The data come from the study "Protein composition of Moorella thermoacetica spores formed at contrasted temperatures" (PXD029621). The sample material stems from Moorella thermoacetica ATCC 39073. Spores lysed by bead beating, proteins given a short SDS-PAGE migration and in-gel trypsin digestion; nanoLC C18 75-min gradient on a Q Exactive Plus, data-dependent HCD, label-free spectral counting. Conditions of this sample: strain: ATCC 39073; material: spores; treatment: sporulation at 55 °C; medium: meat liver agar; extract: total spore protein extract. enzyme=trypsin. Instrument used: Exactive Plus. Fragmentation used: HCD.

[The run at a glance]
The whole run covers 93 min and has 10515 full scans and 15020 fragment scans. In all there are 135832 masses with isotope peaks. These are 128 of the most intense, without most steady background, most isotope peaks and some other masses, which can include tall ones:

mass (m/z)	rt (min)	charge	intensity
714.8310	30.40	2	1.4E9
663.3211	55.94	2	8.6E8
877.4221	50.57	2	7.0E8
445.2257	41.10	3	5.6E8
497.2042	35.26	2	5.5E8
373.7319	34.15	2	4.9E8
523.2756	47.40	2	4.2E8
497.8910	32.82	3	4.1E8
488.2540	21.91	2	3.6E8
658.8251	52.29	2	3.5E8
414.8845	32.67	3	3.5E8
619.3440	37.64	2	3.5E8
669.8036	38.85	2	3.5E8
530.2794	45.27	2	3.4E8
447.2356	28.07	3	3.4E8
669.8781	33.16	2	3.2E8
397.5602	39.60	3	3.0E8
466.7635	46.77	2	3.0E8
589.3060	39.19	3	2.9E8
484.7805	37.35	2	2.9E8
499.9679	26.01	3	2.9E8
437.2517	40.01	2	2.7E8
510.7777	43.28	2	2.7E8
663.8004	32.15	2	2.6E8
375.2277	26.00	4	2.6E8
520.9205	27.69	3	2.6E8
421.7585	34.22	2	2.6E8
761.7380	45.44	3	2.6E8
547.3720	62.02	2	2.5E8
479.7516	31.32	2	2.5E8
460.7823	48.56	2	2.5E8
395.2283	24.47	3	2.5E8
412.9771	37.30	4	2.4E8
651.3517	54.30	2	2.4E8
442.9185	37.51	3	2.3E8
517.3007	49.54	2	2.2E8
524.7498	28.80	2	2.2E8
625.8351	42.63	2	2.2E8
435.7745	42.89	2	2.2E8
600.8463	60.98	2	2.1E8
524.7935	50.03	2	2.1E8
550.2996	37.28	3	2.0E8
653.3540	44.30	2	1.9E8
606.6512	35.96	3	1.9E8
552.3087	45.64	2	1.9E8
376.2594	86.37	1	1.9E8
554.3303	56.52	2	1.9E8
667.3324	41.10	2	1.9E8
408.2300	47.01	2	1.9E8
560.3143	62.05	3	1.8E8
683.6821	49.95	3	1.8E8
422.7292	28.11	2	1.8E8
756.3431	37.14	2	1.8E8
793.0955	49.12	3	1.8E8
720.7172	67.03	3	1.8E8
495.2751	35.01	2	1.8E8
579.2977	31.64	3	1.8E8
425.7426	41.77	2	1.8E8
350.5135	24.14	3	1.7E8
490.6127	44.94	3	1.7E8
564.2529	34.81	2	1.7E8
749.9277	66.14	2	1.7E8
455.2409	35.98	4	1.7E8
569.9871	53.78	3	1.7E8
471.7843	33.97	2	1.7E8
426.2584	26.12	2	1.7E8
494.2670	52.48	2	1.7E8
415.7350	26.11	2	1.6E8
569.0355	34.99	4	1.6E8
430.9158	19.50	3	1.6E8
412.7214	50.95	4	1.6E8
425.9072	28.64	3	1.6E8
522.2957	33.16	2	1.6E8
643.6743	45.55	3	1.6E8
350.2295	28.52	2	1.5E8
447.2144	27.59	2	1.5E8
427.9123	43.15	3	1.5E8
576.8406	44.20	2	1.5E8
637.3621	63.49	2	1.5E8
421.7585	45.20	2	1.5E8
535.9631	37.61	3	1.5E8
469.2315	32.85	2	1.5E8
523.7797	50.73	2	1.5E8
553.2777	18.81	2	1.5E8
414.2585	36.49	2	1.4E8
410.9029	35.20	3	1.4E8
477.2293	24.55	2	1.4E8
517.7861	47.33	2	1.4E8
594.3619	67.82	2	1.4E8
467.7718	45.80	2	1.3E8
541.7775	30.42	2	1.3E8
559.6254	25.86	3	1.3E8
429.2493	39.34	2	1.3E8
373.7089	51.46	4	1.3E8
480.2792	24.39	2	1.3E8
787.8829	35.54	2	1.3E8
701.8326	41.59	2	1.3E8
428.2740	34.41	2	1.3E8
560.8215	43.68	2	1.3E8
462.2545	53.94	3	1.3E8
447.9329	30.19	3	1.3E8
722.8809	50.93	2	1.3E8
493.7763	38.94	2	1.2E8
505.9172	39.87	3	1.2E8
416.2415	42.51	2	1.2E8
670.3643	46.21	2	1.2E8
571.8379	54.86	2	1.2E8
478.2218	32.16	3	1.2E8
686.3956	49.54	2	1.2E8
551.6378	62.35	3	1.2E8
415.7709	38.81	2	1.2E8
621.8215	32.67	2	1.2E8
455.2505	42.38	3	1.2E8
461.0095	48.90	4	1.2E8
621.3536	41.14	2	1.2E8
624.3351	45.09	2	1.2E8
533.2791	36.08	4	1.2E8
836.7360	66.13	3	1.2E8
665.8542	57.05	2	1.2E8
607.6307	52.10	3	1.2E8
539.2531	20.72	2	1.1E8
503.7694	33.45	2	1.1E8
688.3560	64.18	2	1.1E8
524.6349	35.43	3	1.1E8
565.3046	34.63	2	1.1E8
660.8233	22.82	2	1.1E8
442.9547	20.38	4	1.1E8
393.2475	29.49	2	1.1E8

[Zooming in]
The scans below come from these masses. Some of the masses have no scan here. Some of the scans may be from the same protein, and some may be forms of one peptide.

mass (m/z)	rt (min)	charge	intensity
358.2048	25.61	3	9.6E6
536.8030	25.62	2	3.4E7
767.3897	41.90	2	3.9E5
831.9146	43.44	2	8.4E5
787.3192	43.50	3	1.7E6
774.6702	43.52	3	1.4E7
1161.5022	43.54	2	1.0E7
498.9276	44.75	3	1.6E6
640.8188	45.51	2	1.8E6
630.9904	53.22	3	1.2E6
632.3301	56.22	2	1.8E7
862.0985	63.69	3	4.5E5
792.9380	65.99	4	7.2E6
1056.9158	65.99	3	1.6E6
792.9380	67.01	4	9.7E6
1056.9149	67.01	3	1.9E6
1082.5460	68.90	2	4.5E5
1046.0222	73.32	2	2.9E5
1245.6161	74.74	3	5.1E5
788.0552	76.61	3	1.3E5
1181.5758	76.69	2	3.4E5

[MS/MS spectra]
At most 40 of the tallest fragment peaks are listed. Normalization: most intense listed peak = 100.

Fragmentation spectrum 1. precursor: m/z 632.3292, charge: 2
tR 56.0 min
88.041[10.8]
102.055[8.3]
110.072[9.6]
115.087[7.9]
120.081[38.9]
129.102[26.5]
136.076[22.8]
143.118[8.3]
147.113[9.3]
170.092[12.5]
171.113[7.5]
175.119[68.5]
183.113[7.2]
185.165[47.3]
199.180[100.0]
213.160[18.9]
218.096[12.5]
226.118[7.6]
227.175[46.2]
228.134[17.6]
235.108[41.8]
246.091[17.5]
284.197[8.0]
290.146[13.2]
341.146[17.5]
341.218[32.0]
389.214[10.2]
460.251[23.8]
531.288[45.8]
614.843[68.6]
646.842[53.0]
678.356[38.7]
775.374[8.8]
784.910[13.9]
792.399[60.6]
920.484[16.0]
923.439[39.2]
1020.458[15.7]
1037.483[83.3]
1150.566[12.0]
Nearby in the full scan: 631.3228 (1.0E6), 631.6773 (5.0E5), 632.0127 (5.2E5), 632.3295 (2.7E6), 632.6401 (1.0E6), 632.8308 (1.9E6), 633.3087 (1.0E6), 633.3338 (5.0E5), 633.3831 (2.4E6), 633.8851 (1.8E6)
Peptide matches:
1. ILNMNFAAVDR, confident
Source protein: Pyruvate:ferredoxin oxidoreductase (Moth_0064, Q2RMD6)
Interpreted peaks: 199.180 = a2+, 1037.483 = y9+, 175.119 = y1+, 792.399 = y7+, 227.175 = b2+, 531.288 = y5+, 923.439 = y8+, 120.081 = imm F, 678.356 = y6+, 341.218 = b3+, 460.251 = y4+, 228.134 = internal-LN, 246.091 = internal-NM, 1020.458 = y9-NH3+, 290.146 = y2+, 218.096 = internal-NM-CO, 1150.566 = y10+, 88.041 = imm D, 389.214 = y3+, 775.374 = y7-NH3+, 143.118 = internal-AV-CO, 171.113 = internal-AV

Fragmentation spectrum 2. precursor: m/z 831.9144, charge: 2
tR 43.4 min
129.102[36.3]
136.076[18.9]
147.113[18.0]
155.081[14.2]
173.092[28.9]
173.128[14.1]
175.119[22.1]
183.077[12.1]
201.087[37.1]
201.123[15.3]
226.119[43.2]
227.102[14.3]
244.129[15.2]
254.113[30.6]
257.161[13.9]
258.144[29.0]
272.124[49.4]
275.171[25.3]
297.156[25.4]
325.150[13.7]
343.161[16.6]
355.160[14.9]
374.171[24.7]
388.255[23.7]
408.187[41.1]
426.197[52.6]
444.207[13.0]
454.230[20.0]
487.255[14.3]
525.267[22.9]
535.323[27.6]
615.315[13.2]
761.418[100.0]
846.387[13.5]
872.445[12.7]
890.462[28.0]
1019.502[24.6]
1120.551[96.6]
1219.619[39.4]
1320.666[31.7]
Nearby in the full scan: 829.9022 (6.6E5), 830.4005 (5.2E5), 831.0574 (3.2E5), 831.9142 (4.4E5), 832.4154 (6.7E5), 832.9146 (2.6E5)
Peptide matches:
1. EAAATVTEEPEFIQK, confident
Source protein: Pyruvate:ferredoxin oxidoreductase (Moth_0064, Q2RMD6)
Interpreted peaks: 761.418 = y6+, 1120.551 = y9+, 426.197 = b5-H2O+, 272.124 = b3+, 1219.619 = y10+, 201.087 = b2+, 129.102 = y1-H2O+, 1320.666 = y11+, 254.113 = b3-H2O+, 258.144 = y2-NH3+, 173.092 = a2+, 890.462 = y7+, 535.323 = y4+, 275.171 = y2+, 374.171 = internal-PEF, 1019.502 = y8+, 388.255 = y3+, 525.267 = b6-H2O+, 147.113 = y1+, 343.161 = b4+, 201.123 = internal-TV, 244.129 = a3+, 227.102 = internal-EP, 487.255 = internal-PEFI, 173.128 = internal-TV-CO, 257.161 = y2-H2O+, 325.150 = b4-H2O+, 615.315 = internal-PEFIQ, 444.207 = b5+, 872.445 = y7-H2O+, 183.077 = b2-H2O+

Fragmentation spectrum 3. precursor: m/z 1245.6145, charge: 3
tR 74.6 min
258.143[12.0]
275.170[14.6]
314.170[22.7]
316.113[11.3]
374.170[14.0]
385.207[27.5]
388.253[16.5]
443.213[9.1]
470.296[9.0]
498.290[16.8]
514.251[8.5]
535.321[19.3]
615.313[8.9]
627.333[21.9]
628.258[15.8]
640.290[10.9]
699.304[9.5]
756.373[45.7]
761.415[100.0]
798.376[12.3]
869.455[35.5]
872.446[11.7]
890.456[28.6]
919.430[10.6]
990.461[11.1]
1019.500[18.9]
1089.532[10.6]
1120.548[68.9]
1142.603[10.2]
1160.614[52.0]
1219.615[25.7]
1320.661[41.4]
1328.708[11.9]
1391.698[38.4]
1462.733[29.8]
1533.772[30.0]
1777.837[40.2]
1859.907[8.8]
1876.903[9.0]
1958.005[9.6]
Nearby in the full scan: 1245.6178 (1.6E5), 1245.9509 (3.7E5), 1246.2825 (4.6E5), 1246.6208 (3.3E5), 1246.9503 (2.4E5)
Relative to scan 2, the neutral mass is about 2072.01 Da heavier. Shared peaks include scan 2's y3+, y4+, y6+, y7+, y8+, y9+, y10+ and y11+.
Peptide matches:
1. ALEALEEIKYPASWADAVDEAAATVTEEPEFIQK, confident
Source protein: Pyruvate:ferredoxin oxidoreductase (Moth_0064, Q2RMD6)
Interpreted peaks: 761.415 = y6+, 1120.548 = y9+, 1160.614 = b10+, 756.373 = b7+, 1320.661 = y11+, 1777.837 = y16+, 1391.698 = y12+, 869.455 = b8+, 1533.772 = y14+, 1462.733 = y13+, 890.456 = y7+, 385.207 = b4+, 1219.615 = y10+, 314.170 = b3+, 627.333 = b6+, 535.321 = y4+, 1019.500 = y8+, 498.290 = b5+, 388.253 = y3+, 275.170 = y2+, 374.170 = internal-PEF, 258.143 = y2-NH3+, 1328.708 = b12+, 872.446 = y7-H2O+, 316.113 = internal-DEA, 1142.603 = b10-H2O+, 443.213 = internal-EALE, 1876.903 = y17+, 470.296 = a5+, 615.313 = internal-PEFIQ

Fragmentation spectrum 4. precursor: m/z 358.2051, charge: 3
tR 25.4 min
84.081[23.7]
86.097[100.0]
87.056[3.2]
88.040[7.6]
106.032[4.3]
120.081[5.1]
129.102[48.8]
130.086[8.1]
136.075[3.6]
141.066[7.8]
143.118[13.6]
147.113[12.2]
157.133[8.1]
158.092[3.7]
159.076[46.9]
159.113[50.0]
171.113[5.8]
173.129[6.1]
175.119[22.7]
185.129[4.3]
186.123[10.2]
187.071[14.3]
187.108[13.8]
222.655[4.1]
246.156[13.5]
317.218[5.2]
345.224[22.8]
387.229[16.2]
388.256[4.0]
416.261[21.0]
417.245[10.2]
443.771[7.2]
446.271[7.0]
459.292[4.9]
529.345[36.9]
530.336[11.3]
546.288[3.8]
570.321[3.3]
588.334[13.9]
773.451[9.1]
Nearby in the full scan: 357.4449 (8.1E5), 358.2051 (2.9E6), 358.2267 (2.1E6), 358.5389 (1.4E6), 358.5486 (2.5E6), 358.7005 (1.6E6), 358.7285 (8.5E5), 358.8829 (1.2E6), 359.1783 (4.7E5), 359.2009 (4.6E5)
Peptide matches:
1. DAIGKEAAGLK, confident
Source protein: Pyruvate:ferredoxin oxidoreductase (Moth_0064, Q2RMD6)
Interpreted peaks: 86.097 = imm L/I, 159.113 = y3++, 129.102 = y1-H2O+, 159.076 = a2+, 84.081 = imm K-NH3, 387.229 = y8++, 187.071 = b2+, 588.334 = y6+, 143.118 = internal-IG-CO, 147.113 = y1+, 186.123 = internal-GK, 773.451 = y8+, 157.133 = internal-AI-CO, 130.086 = y1-NH3+, 88.040 = a1+, 443.771 = y9++, 171.113 = internal-IG, 317.218 = y3+, 459.292 = y5+, 185.129 = internal-AI, 388.256 = y4+, 570.321 = y6-H2O+

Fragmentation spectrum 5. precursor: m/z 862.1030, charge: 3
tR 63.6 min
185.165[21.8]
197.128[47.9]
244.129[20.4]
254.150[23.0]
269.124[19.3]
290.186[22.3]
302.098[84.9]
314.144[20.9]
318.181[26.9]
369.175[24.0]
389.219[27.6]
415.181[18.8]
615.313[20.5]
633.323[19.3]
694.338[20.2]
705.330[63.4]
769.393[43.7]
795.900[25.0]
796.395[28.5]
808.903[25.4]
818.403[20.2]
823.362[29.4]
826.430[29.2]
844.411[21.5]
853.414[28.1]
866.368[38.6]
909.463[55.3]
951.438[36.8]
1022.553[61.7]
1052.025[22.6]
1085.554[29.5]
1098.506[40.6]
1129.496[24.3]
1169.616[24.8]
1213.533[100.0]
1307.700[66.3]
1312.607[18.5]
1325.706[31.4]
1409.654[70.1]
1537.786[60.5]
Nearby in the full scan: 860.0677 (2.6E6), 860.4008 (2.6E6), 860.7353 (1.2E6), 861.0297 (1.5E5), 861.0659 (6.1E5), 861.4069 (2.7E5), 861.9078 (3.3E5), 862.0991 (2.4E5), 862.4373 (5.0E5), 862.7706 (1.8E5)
Peptide matches:
1. GDELPVSTFTPDGVFPVGTTKYEK, probable
Source protein: Pyruvate:ferredoxin oxidoreductase (Moth_0064, Q2RMD6)
Interpreted peaks: 302.098 = b3+, 1307.700 = y12-H2O+, 1022.553 = y9+, 1537.786 = y14+, 769.393 = y14++, 1325.706 = y12+, 1085.554 = y20++, 826.430 = y7+, 1169.616 = y10+, 369.175 = internal-PDGV, 254.150 = internal-PVG, 633.323 = internal-PVSTFT, 415.181 = b4+

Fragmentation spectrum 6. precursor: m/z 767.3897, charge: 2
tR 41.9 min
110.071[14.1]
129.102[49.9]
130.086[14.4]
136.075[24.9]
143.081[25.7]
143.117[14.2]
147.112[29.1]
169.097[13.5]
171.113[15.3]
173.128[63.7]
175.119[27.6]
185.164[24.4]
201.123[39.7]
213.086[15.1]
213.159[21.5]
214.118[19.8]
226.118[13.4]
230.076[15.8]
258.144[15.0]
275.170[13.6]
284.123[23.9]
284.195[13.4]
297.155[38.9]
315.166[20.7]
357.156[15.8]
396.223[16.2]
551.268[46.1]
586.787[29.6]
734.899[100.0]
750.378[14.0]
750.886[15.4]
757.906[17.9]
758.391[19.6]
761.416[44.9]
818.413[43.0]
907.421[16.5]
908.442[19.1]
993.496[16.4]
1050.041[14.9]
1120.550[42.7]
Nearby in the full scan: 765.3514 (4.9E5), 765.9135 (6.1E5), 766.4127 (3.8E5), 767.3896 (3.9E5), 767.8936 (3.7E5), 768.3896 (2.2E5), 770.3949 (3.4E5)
Against scan 2, the neutral mass is about 129.05 Da lighter. Recurring here: scan 2's y1+, y2+, y6+ and y9+. Moved by the same mass: scan 2's b4+ to 214.118 (b3+ here), b5+ to 315.166 (b4+ here).
Peptide matches:
1. AAATVTEEPEFIQK, confident
Source protein: Pyruvate:ferredoxin oxidoreductase (Moth_0064, Q2RMD6)
Interpreted peaks: 129.102 = y1-H2O+, 761.416 = y6+, 1120.550 = y9+, 297.155 = b4-H2O+, 147.112 = y1+, 143.081 = b2+, 315.166 = b4+, 214.118 = b3+, 758.391 = precursor-H2O++, 396.223 = b5-H2O+, 258.144 = y2-NH3+, 130.086 = y1-NH3+, 275.170 = y2+

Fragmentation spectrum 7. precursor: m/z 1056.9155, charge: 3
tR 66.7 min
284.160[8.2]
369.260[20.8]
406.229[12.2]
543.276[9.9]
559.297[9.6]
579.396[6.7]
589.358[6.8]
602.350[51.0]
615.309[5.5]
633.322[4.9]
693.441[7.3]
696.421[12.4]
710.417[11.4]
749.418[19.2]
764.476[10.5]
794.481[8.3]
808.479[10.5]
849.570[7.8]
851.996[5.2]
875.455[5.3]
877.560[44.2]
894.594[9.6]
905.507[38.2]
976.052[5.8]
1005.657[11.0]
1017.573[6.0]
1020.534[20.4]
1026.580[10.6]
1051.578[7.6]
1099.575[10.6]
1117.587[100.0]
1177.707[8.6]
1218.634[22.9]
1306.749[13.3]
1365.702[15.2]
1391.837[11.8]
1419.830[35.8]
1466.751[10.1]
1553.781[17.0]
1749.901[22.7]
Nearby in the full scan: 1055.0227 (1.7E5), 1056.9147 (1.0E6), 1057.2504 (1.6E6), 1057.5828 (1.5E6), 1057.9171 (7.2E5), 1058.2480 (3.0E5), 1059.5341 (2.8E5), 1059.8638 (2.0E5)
Peptide matches:
1. VLRPINALKGDELPVSTFTPDGVFPVGTTK, confident
Source protein: Pyruvate:ferredoxin oxidoreductase (Moth_0064, Q2RMD6)
Interpreted peaks: 1117.587 = y11+, 602.350 = y6+, 877.560 = b8+, 905.507 = y9+, 1419.830 = b13+, 1218.634 = y12+, 1749.901 = y17+, 369.260 = b3+, 1020.534 = y10+, 749.418 = y7+, 1553.781 = y15+, 1365.702 = y13+, 1306.749 = b12+, 406.229 = y4+, 1391.837 = a13+, 710.417 = b13++, 1005.657 = b9+, 1099.575 = y11-H2O+, 1026.580 = b19++, 808.479 = b15++, 764.476 = b7+, 1466.751 = y14+, 559.297 = y11++, 1177.707 = b11+, 284.160 = internal-PVS, 849.570 = a8+, 693.441 = b6+, 589.358 = b11++, 579.396 = b5+, 1017.573 = b19-H2O++, 976.052 = b18++, 875.455 = y17++, 851.996 = b16++, 633.322 = internal-PVSTFT

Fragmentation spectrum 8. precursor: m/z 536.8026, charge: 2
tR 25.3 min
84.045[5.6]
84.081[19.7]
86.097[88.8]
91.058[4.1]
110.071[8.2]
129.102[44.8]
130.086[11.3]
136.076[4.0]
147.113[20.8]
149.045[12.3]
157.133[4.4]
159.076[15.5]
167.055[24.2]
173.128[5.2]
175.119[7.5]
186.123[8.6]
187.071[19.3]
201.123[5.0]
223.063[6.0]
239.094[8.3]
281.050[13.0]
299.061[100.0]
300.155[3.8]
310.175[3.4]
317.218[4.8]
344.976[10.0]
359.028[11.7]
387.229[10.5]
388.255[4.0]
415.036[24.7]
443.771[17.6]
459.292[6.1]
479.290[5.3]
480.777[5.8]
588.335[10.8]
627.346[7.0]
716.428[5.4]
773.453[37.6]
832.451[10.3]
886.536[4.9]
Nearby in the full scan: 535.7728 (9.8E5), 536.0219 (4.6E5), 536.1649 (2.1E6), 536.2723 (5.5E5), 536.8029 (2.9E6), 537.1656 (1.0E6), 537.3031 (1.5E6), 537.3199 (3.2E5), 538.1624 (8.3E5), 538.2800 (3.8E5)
Same neutral mass as scan 4, at another charge and at about the same time. Shared peaks include scan 4's y1+, y3+, y4+, y5+, y6+, y8+, y8++ and y9++.
Peptide matches:
1. DAIGKEAAGLK, confident
Source protein: Pyruvate:ferredoxin oxidoreductase (Moth_0064, Q2RMD6)
Interpreted peaks: 86.097 = imm L/I, 129.102 = y1-H2O+, 773.453 = y8+, 147.113 = y1+, 84.081 = imm K-NH3, 187.071 = b2+, 443.771 = y9++, 159.076 = a2+, 130.086 = y1-NH3+, 588.335 = y6+, 387.229 = y8++, 186.123 = internal-GK, 459.292 = y5+, 84.045 = imm E-H2O, 716.428 = y7+, 479.290 = y10++, 886.536 = y9+, 317.218 = y3+, 388.255 = y4+, 300.155 = b3+

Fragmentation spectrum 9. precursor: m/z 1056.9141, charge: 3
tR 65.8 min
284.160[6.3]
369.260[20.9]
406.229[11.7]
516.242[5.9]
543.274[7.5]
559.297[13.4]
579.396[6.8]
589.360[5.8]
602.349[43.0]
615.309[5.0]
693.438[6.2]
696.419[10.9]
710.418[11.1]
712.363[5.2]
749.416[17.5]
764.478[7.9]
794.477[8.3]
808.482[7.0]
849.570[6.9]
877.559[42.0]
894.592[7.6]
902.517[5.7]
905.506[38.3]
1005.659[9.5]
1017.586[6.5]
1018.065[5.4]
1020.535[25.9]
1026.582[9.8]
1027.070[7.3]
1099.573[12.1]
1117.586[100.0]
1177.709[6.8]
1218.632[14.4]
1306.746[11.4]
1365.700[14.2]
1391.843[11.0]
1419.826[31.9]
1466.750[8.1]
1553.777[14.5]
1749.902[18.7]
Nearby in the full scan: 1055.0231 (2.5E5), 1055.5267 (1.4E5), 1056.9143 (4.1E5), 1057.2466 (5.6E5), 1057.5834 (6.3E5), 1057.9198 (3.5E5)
Same precursor as scan 7. The peaks in common include scan 7's y10+, y11+, y11++, y12+, y13+, y14+, y15+ and y17+.
Peptide matches:
1. VLRPINALKGDELPVSTFTPDGVFPVGTTK, confident
Source protein: Pyruvate:ferredoxin oxidoreductase (Moth_0064, Q2RMD6)
Interpreted peaks: 1117.586 = y11+, 602.349 = y6+, 877.559 = b8+, 905.506 = y9+, 1419.826 = b13+, 1020.535 = y10+, 369.260 = b3+, 1749.902 = y17+, 749.416 = y7+, 1553.777 = y15+, 1218.632 = y12+, 1365.700 = y13+, 559.297 = y11++, 1099.573 = y11-H2O+, 406.229 = y4+, 1306.746 = b12+, 710.418 = b13++, 1026.582 = b19++, 1005.659 = b9+, 1466.750 = y14+, 764.478 = b7+, 808.482 = b15++, 849.570 = a8+, 1177.709 = b11+, 579.396 = b5+, 284.160 = internal-PVS, 693.438 = b6+, 516.242 = internal-PDGVF, 589.360 = b11++, 902.517 = b17++, 1018.065 = b19-NH3++

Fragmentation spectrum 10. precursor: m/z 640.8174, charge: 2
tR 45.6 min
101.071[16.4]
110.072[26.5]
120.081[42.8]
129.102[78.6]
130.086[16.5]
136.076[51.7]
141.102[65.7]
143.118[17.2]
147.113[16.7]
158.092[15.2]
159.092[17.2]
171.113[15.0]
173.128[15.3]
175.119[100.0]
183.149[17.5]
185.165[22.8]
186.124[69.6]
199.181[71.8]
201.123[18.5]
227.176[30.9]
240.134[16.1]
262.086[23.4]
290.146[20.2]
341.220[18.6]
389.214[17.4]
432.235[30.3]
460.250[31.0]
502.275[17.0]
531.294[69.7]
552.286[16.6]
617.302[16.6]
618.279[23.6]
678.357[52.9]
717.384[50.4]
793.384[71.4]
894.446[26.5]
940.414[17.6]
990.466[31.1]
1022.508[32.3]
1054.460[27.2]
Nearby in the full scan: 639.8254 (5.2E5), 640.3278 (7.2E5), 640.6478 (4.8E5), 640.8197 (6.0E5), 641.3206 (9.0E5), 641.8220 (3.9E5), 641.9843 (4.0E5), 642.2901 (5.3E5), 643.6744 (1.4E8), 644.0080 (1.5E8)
Relative to scan 1, this peptide measures about 16.98 Da heavier. Shared peaks include that scan's b2+, b3+, y1+, y2+, y3+, y4+, y5+ and y6+. Moved by the same mass: that scan's y8+ to 940.414, y9+ to 1054.460.
Peptide matches:
1. ILNM[Oxidation]N[Deamidated]FAAVDR, confident
Source protein: Pyruvate:ferredoxin oxidoreductase (Moth_0064, Q2RMD6)
Interpreted peaks: 175.119 = y1+, 199.181 = a2+, 793.384 = y7+, 531.294 = y5+, 678.357 = y6+, 120.081 = imm F, 990.466 = y9-CH4SO+, 460.250 = y4+, 227.176 = b2+, 1054.460 = y9+, 262.086 = internal-NM[Oxidation], 290.146 = y2+, 341.220 = b3+, 940.414 = y8+, 389.214 = y3+, 143.118 = internal-AV-CO, 158.092 = y1-NH3+, 171.113 = internal-AV

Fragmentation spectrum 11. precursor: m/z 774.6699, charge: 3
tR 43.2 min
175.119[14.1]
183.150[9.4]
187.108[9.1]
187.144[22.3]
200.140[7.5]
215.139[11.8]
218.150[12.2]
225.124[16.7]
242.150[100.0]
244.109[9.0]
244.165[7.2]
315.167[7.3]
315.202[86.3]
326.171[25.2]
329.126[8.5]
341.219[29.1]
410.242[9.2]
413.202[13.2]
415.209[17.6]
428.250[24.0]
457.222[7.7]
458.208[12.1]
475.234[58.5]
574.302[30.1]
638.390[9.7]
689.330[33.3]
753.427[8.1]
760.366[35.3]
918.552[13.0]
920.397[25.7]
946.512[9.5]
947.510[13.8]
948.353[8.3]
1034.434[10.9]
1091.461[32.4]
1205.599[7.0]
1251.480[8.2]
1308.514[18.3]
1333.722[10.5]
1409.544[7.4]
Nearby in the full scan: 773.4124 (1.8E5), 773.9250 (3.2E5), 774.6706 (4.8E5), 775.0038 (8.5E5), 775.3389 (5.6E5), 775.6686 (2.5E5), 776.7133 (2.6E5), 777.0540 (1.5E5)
Peptide matches:
1. IQVSPLDC[Carbamidomethyl]TGC[Carbamidomethyl]GNC[Carbamidomethyl]ADVC[Carbamidomethyl]PAK, confident
Source protein: Pyruvate:ferredoxin oxidoreductase (Moth_0064, Q2RMD6)
Interpreted peaks: 242.150 = b2+, 315.202 = y3+, 475.234 = y4+, 760.366 = y7+, 689.330 = y6+, 1091.461 = y10+, 574.302 = y5+, 341.219 = b3+, 920.397 = y8+, 326.171 = internal-PLD, 428.250 = b4+, 1308.514 = y12+, 225.124 = b2-NH3+, 413.202 = internal-SPLD, 218.150 = y2+, 458.208 = y4-NH3+, 1034.434 = y9+, 638.390 = b6+, 410.242 = b4-H2O+, 187.108 = internal-VS, 329.126 = internal-C[Carbamidomethyl]PA, 457.222 = y4-H2O+, 200.140 = y2-H2O+, 315.167 = internal-QVS

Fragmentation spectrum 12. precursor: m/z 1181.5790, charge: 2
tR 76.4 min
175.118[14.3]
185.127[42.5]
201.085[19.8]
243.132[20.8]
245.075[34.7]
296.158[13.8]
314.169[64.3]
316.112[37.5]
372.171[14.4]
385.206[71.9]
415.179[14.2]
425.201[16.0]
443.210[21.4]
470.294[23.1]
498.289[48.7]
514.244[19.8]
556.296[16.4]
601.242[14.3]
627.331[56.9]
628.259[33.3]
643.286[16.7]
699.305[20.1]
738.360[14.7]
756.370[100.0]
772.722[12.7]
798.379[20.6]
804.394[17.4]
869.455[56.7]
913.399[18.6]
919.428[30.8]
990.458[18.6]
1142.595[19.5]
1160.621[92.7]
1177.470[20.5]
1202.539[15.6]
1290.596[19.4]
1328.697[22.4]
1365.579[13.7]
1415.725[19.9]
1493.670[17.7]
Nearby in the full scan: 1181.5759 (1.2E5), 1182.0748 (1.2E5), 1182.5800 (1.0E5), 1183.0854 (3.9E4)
Relative to scan 3, this peptide measures about 1372.68 Da lighter. Shared peaks include scan 3's b3+, b4+, b5+, b6+, b7+, b8+, b10+ and b12+.
Peptide matches:
1. ALEALEEIKYPASWADAVDEAA, confident
Source protein: Pyruvate:ferredoxin oxidoreductase (Moth_0064, Q2RMD6)
Interpreted peaks: 756.370 = b7+, 1160.621 = b10+, 385.206 = b4+, 314.169 = b3+, 627.331 = b6+, 869.455 = b8+, 498.289 = b5+, 185.127 = b2+, 316.112 = internal-DEA, 245.075 = internal-DE, 470.294 = a5+, 1328.697 = b12+, 443.210 = internal-EALE, 243.132 = internal-LE, 1415.725 = b13+, 201.085 = internal-EA, 1142.595 = b10-H2O+, 1493.670 = y14+, 1202.539 = y12+, 738.360 = b7-H2O+, 372.171 = internal-LEE, 415.179 = internal-AVDE, 296.158 = b3-H2O+, 1365.579 = y13+

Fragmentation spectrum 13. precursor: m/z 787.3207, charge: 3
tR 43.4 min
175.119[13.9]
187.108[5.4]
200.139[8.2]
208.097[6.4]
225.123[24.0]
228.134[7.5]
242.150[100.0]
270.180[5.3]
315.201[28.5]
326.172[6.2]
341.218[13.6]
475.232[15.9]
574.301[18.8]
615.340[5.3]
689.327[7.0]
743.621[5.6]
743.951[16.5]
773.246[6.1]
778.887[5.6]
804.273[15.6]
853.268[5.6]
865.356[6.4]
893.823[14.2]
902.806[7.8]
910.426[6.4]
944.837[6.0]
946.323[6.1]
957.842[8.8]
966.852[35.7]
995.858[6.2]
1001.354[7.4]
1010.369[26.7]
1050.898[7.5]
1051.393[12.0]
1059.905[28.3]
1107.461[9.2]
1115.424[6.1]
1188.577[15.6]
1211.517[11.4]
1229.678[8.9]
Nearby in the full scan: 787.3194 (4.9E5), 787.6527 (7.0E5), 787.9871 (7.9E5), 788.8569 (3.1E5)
Peptide matches:
1. IQVSPLDC[Carbamidomethyl]TGC[Carbamidomethyl]GNC[Carbamidomethyl]ADVC[Carbamidomethyl]PAK and a calcium ion in place of two protons (+37.947 Da), position not fixed by the fragments, possible
Source protein: Pyruvate:ferredoxin oxidoreductase (Moth_0064, Q2RMD6), if the peptide is right
Interpreted peaks: 242.150 = b2+, 966.852 = y17++, 315.201 = y3+, 1059.905 = y19++, 1010.369 = y18++, 225.123 = b2-NH3+, 574.301 = y5+, 475.232 = y4+, 341.218 = b3+, 1051.393 = y19-NH3++, 957.842 = y17-H2O++, 200.139 = y2-H2O+, 1050.898 = y19-H2O++, 228.134 = internal-QV, 1001.354 = y18-H2O++, 689.327 = y6+, 1115.424 = y20-NH3++, 853.268 = y15-NH3++, 187.108 = internal-VS

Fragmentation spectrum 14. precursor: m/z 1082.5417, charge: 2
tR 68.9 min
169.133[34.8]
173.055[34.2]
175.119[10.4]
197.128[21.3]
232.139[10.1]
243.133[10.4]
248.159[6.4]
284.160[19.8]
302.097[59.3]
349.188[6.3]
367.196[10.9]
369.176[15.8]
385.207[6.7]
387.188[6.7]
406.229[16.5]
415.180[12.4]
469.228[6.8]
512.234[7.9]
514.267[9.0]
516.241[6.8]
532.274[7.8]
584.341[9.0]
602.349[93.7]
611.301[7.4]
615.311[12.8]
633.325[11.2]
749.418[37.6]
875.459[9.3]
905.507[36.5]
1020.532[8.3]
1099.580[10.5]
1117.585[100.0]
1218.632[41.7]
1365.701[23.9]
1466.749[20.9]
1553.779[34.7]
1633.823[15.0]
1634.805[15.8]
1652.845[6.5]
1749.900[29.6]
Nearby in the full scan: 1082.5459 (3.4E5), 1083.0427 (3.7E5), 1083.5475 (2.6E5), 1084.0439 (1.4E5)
Relative to scan 5, this peptide measures about 420.22 Da lighter. Shared peaks include that scan's b3+ and b4+. Moved by the same mass, divided by the ion's charge: that scan's y9+ to 602.349 (y6+ here), y12+ to 905.507 (y9+ here), y14+ to 1117.585 (y11+ here), y20++ to 875.459 (y17++ here).
Peptide matches:
1. GDELPVSTFTPDGVFPVGTTK, confident
Source protein: Pyruvate:ferredoxin oxidoreductase (Moth_0064, Q2RMD6)
Interpreted peaks: 1117.585 = y11+, 602.349 = y6+, 302.097 = b3+, 1218.632 = y12+, 749.418 = y7+, 905.507 = y9+, 169.133 = internal-PV-CO, 1553.779 = y15+, 173.055 = b2+, 1749.900 = y17+, 1365.701 = y13+, 197.128 = internal-PV, 1466.749 = y14+, 284.160 = internal-PVS, 406.229 = y4+, 369.176 = internal-PDGV, 415.180 = b4+, 633.325 = internal-PVSTFT, 1099.580 = y11-H2O+, 243.133 = internal-EL, 875.459 = y17++, 584.341 = y6-H2O+, 1020.532 = y10+, 512.234 = b5+, 532.274 = internal-PVSTF, 611.301 = b6+, 516.241 = internal-PDGVF, 387.188 = a4+, 385.207 = internal-PVST, 1652.845 = y16+, 248.159 = y2+

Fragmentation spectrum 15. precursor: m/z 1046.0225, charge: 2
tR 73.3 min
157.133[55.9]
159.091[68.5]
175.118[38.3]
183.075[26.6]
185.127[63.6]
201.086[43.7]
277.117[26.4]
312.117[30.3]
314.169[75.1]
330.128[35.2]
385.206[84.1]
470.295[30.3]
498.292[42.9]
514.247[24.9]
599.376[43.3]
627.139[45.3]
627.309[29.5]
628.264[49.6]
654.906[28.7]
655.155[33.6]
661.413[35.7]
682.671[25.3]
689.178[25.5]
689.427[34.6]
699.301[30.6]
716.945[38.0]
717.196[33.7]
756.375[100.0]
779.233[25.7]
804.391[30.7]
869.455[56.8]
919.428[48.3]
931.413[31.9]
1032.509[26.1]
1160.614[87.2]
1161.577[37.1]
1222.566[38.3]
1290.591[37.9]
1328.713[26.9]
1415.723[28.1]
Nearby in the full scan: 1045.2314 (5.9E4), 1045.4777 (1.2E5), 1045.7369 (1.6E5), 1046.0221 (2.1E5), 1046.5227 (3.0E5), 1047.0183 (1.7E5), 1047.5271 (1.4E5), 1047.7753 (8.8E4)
Relative to scan 12, the neutral mass is about 271.11 Da lighter. Recurring here: that scan's b3+, b4+, b5+, b7+, b8+, b10+, b12+ and b13+. Shifted by that mass: scan 12's y12+ to 931.413 (y9+ here), y14+ to 1222.566 (y11+ here).
Peptide matches:
1. ALEALEEIKYPASWADAVD, confident
Source protein: Pyruvate:ferredoxin oxidoreductase (Moth_0064, Q2RMD6)
Interpreted peaks: 756.375 = b7+, 1160.614 = b10+, 385.206 = b4+, 314.169 = b3+, 159.091 = imm W, 185.127 = b2+, 869.455 = b8+, 157.133 = a2+, 201.086 = internal-EA, 498.292 = b5+, 1222.566 = y11+, 931.413 = y9+, 470.295 = a5+, 1415.723 = b13+, 1328.713 = b12+, 183.075 = internal-EA-H2O

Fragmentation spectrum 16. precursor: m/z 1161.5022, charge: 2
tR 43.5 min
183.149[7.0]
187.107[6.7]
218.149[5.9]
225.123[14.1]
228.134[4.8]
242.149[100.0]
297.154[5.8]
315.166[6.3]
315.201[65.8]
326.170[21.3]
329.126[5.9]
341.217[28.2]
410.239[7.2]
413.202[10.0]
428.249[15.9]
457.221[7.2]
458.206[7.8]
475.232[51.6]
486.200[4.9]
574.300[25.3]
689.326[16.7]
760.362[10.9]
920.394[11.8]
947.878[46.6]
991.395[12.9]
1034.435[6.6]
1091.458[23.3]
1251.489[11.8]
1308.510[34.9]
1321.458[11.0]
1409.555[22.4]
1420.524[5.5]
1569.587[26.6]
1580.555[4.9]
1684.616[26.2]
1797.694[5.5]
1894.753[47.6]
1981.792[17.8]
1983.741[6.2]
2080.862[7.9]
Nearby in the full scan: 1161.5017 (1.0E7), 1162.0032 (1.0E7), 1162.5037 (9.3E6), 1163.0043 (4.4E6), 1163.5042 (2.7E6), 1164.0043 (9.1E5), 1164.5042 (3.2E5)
The same neutral mass as scan 11, in a different charge state and at about the same time. Recurring here: scan 11's y4+, y5+, y6+, y7+, y8+, y9+, y10+ and y12+.
Peptide matches:
1. IQVSPLDC[Carbamidomethyl]TGC[Carbamidomethyl]GNC[Carbamidomethyl]ADVC[Carbamidomethyl]PAK, confident
Source protein: Pyruvate:ferredoxin oxidoreductase (Moth_0064, Q2RMD6)
Interpreted peaks: 242.149 = b2+, 315.201 = y3+, 475.232 = y4+, 1894.753 = y17+, 947.878 = y17++, 1308.510 = y12+, 341.217 = b3+, 1569.587 = y14+, 1684.616 = y15+, 574.300 = y5+, 1091.458 = y10+, 1409.555 = y13+, 326.170 = internal-PLD, 1981.792 = y18+, 689.326 = y6+, 428.249 = b4+, 225.123 = b2-NH3+, 991.395 = y18++, 1251.489 = y11+, 920.394 = y8+, 760.362 = y7+, 413.202 = internal-SPLD, 2080.862 = y19+, 458.206 = y4-NH3+, 410.239 = b4-H2O+, 457.221 = y4-H2O+, 187.107 = internal-VS, 1034.435 = y9+, 315.166 = internal-QVS, 329.126 = internal-C[Carbamidomethyl]PA, 218.149 = y2+, 297.154 = internal-QVS-H2O, 1797.694 = y16+, 486.200 = internal-PLDC[Carbamidomethyl], 228.134 = internal-QV

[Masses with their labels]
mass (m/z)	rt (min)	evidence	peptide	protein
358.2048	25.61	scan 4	DAIGKEAAGLK	Moth_0064
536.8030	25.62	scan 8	DAIGKEAAGLK	Moth_0064
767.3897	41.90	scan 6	AAATVTEEPEFIQK	Moth_0064
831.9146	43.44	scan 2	EAAATVTEEPEFIQK	Moth_0064
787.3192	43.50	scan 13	IQVSPLDC[Carbamidomethyl]TGC[Carbamidomethyl]GNC[Carbamidomethyl]ADVC[Carbamidomethyl]PAK and a calcium ion in place of two protons (+37.947 Da), position not fixed by the fragments (only a guess)	Moth_0064, if the peptide is right
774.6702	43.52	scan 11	IQVSPLDC[Carbamidomethyl]TGC[Carbamidomethyl]GNC[Carbamidomethyl]ADVC[Carbamidomethyl]PAK	Moth_0064
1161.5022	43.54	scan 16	IQVSPLDC[Carbamidomethyl]TGC[Carbamidomethyl]GNC[Carbamidomethyl]ADVC[Carbamidomethyl]PAK	Moth_0064
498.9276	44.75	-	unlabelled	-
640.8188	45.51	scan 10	ILNM[Oxidation]N[Deamidated]FAAVDR	Moth_0064
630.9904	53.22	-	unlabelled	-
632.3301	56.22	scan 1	ILNMNFAAVDR	Moth_0064
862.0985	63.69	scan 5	GDELPVSTFTPDGVFPVGTTKYEK	Moth_0064
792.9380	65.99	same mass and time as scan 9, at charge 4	VLRPINALKGDELPVSTFTPDGVFPVGTTK	Moth_0064
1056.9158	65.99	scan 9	VLRPINALKGDELPVSTFTPDGVFPVGTTK	Moth_0064
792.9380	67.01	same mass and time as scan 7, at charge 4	VLRPINALKGDELPVSTFTPDGVFPVGTTK	Moth_0064
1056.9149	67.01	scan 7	VLRPINALKGDELPVSTFTPDGVFPVGTTK	Moth_0064
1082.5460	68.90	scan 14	GDELPVSTFTPDGVFPVGTTK	Moth_0064
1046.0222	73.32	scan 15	ALEALEEIKYPASWADAVD	Moth_0064
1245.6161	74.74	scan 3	ALEALEEIKYPASWADAVDEAAATVTEEPEFIQK	Moth_0064
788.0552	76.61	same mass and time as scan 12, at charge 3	ALEALEEIKYPASWADAVDEAA	Moth_0064
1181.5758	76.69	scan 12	ALEALEEIKYPASWADAVDEAA	Moth_0064

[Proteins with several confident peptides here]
- Scans 1, 2, 3, 4, 5, 6, 7, 8, 9, 10, 11, 12, 14, 15 and 16: 11 peptides of Pyruvate:ferredoxin oxidoreductase (Moth_0064, Q2RMD6). These scans cover residues 594-671, 722-732 and 735-755 of its 1171 residues. Scan 13 may belong here too.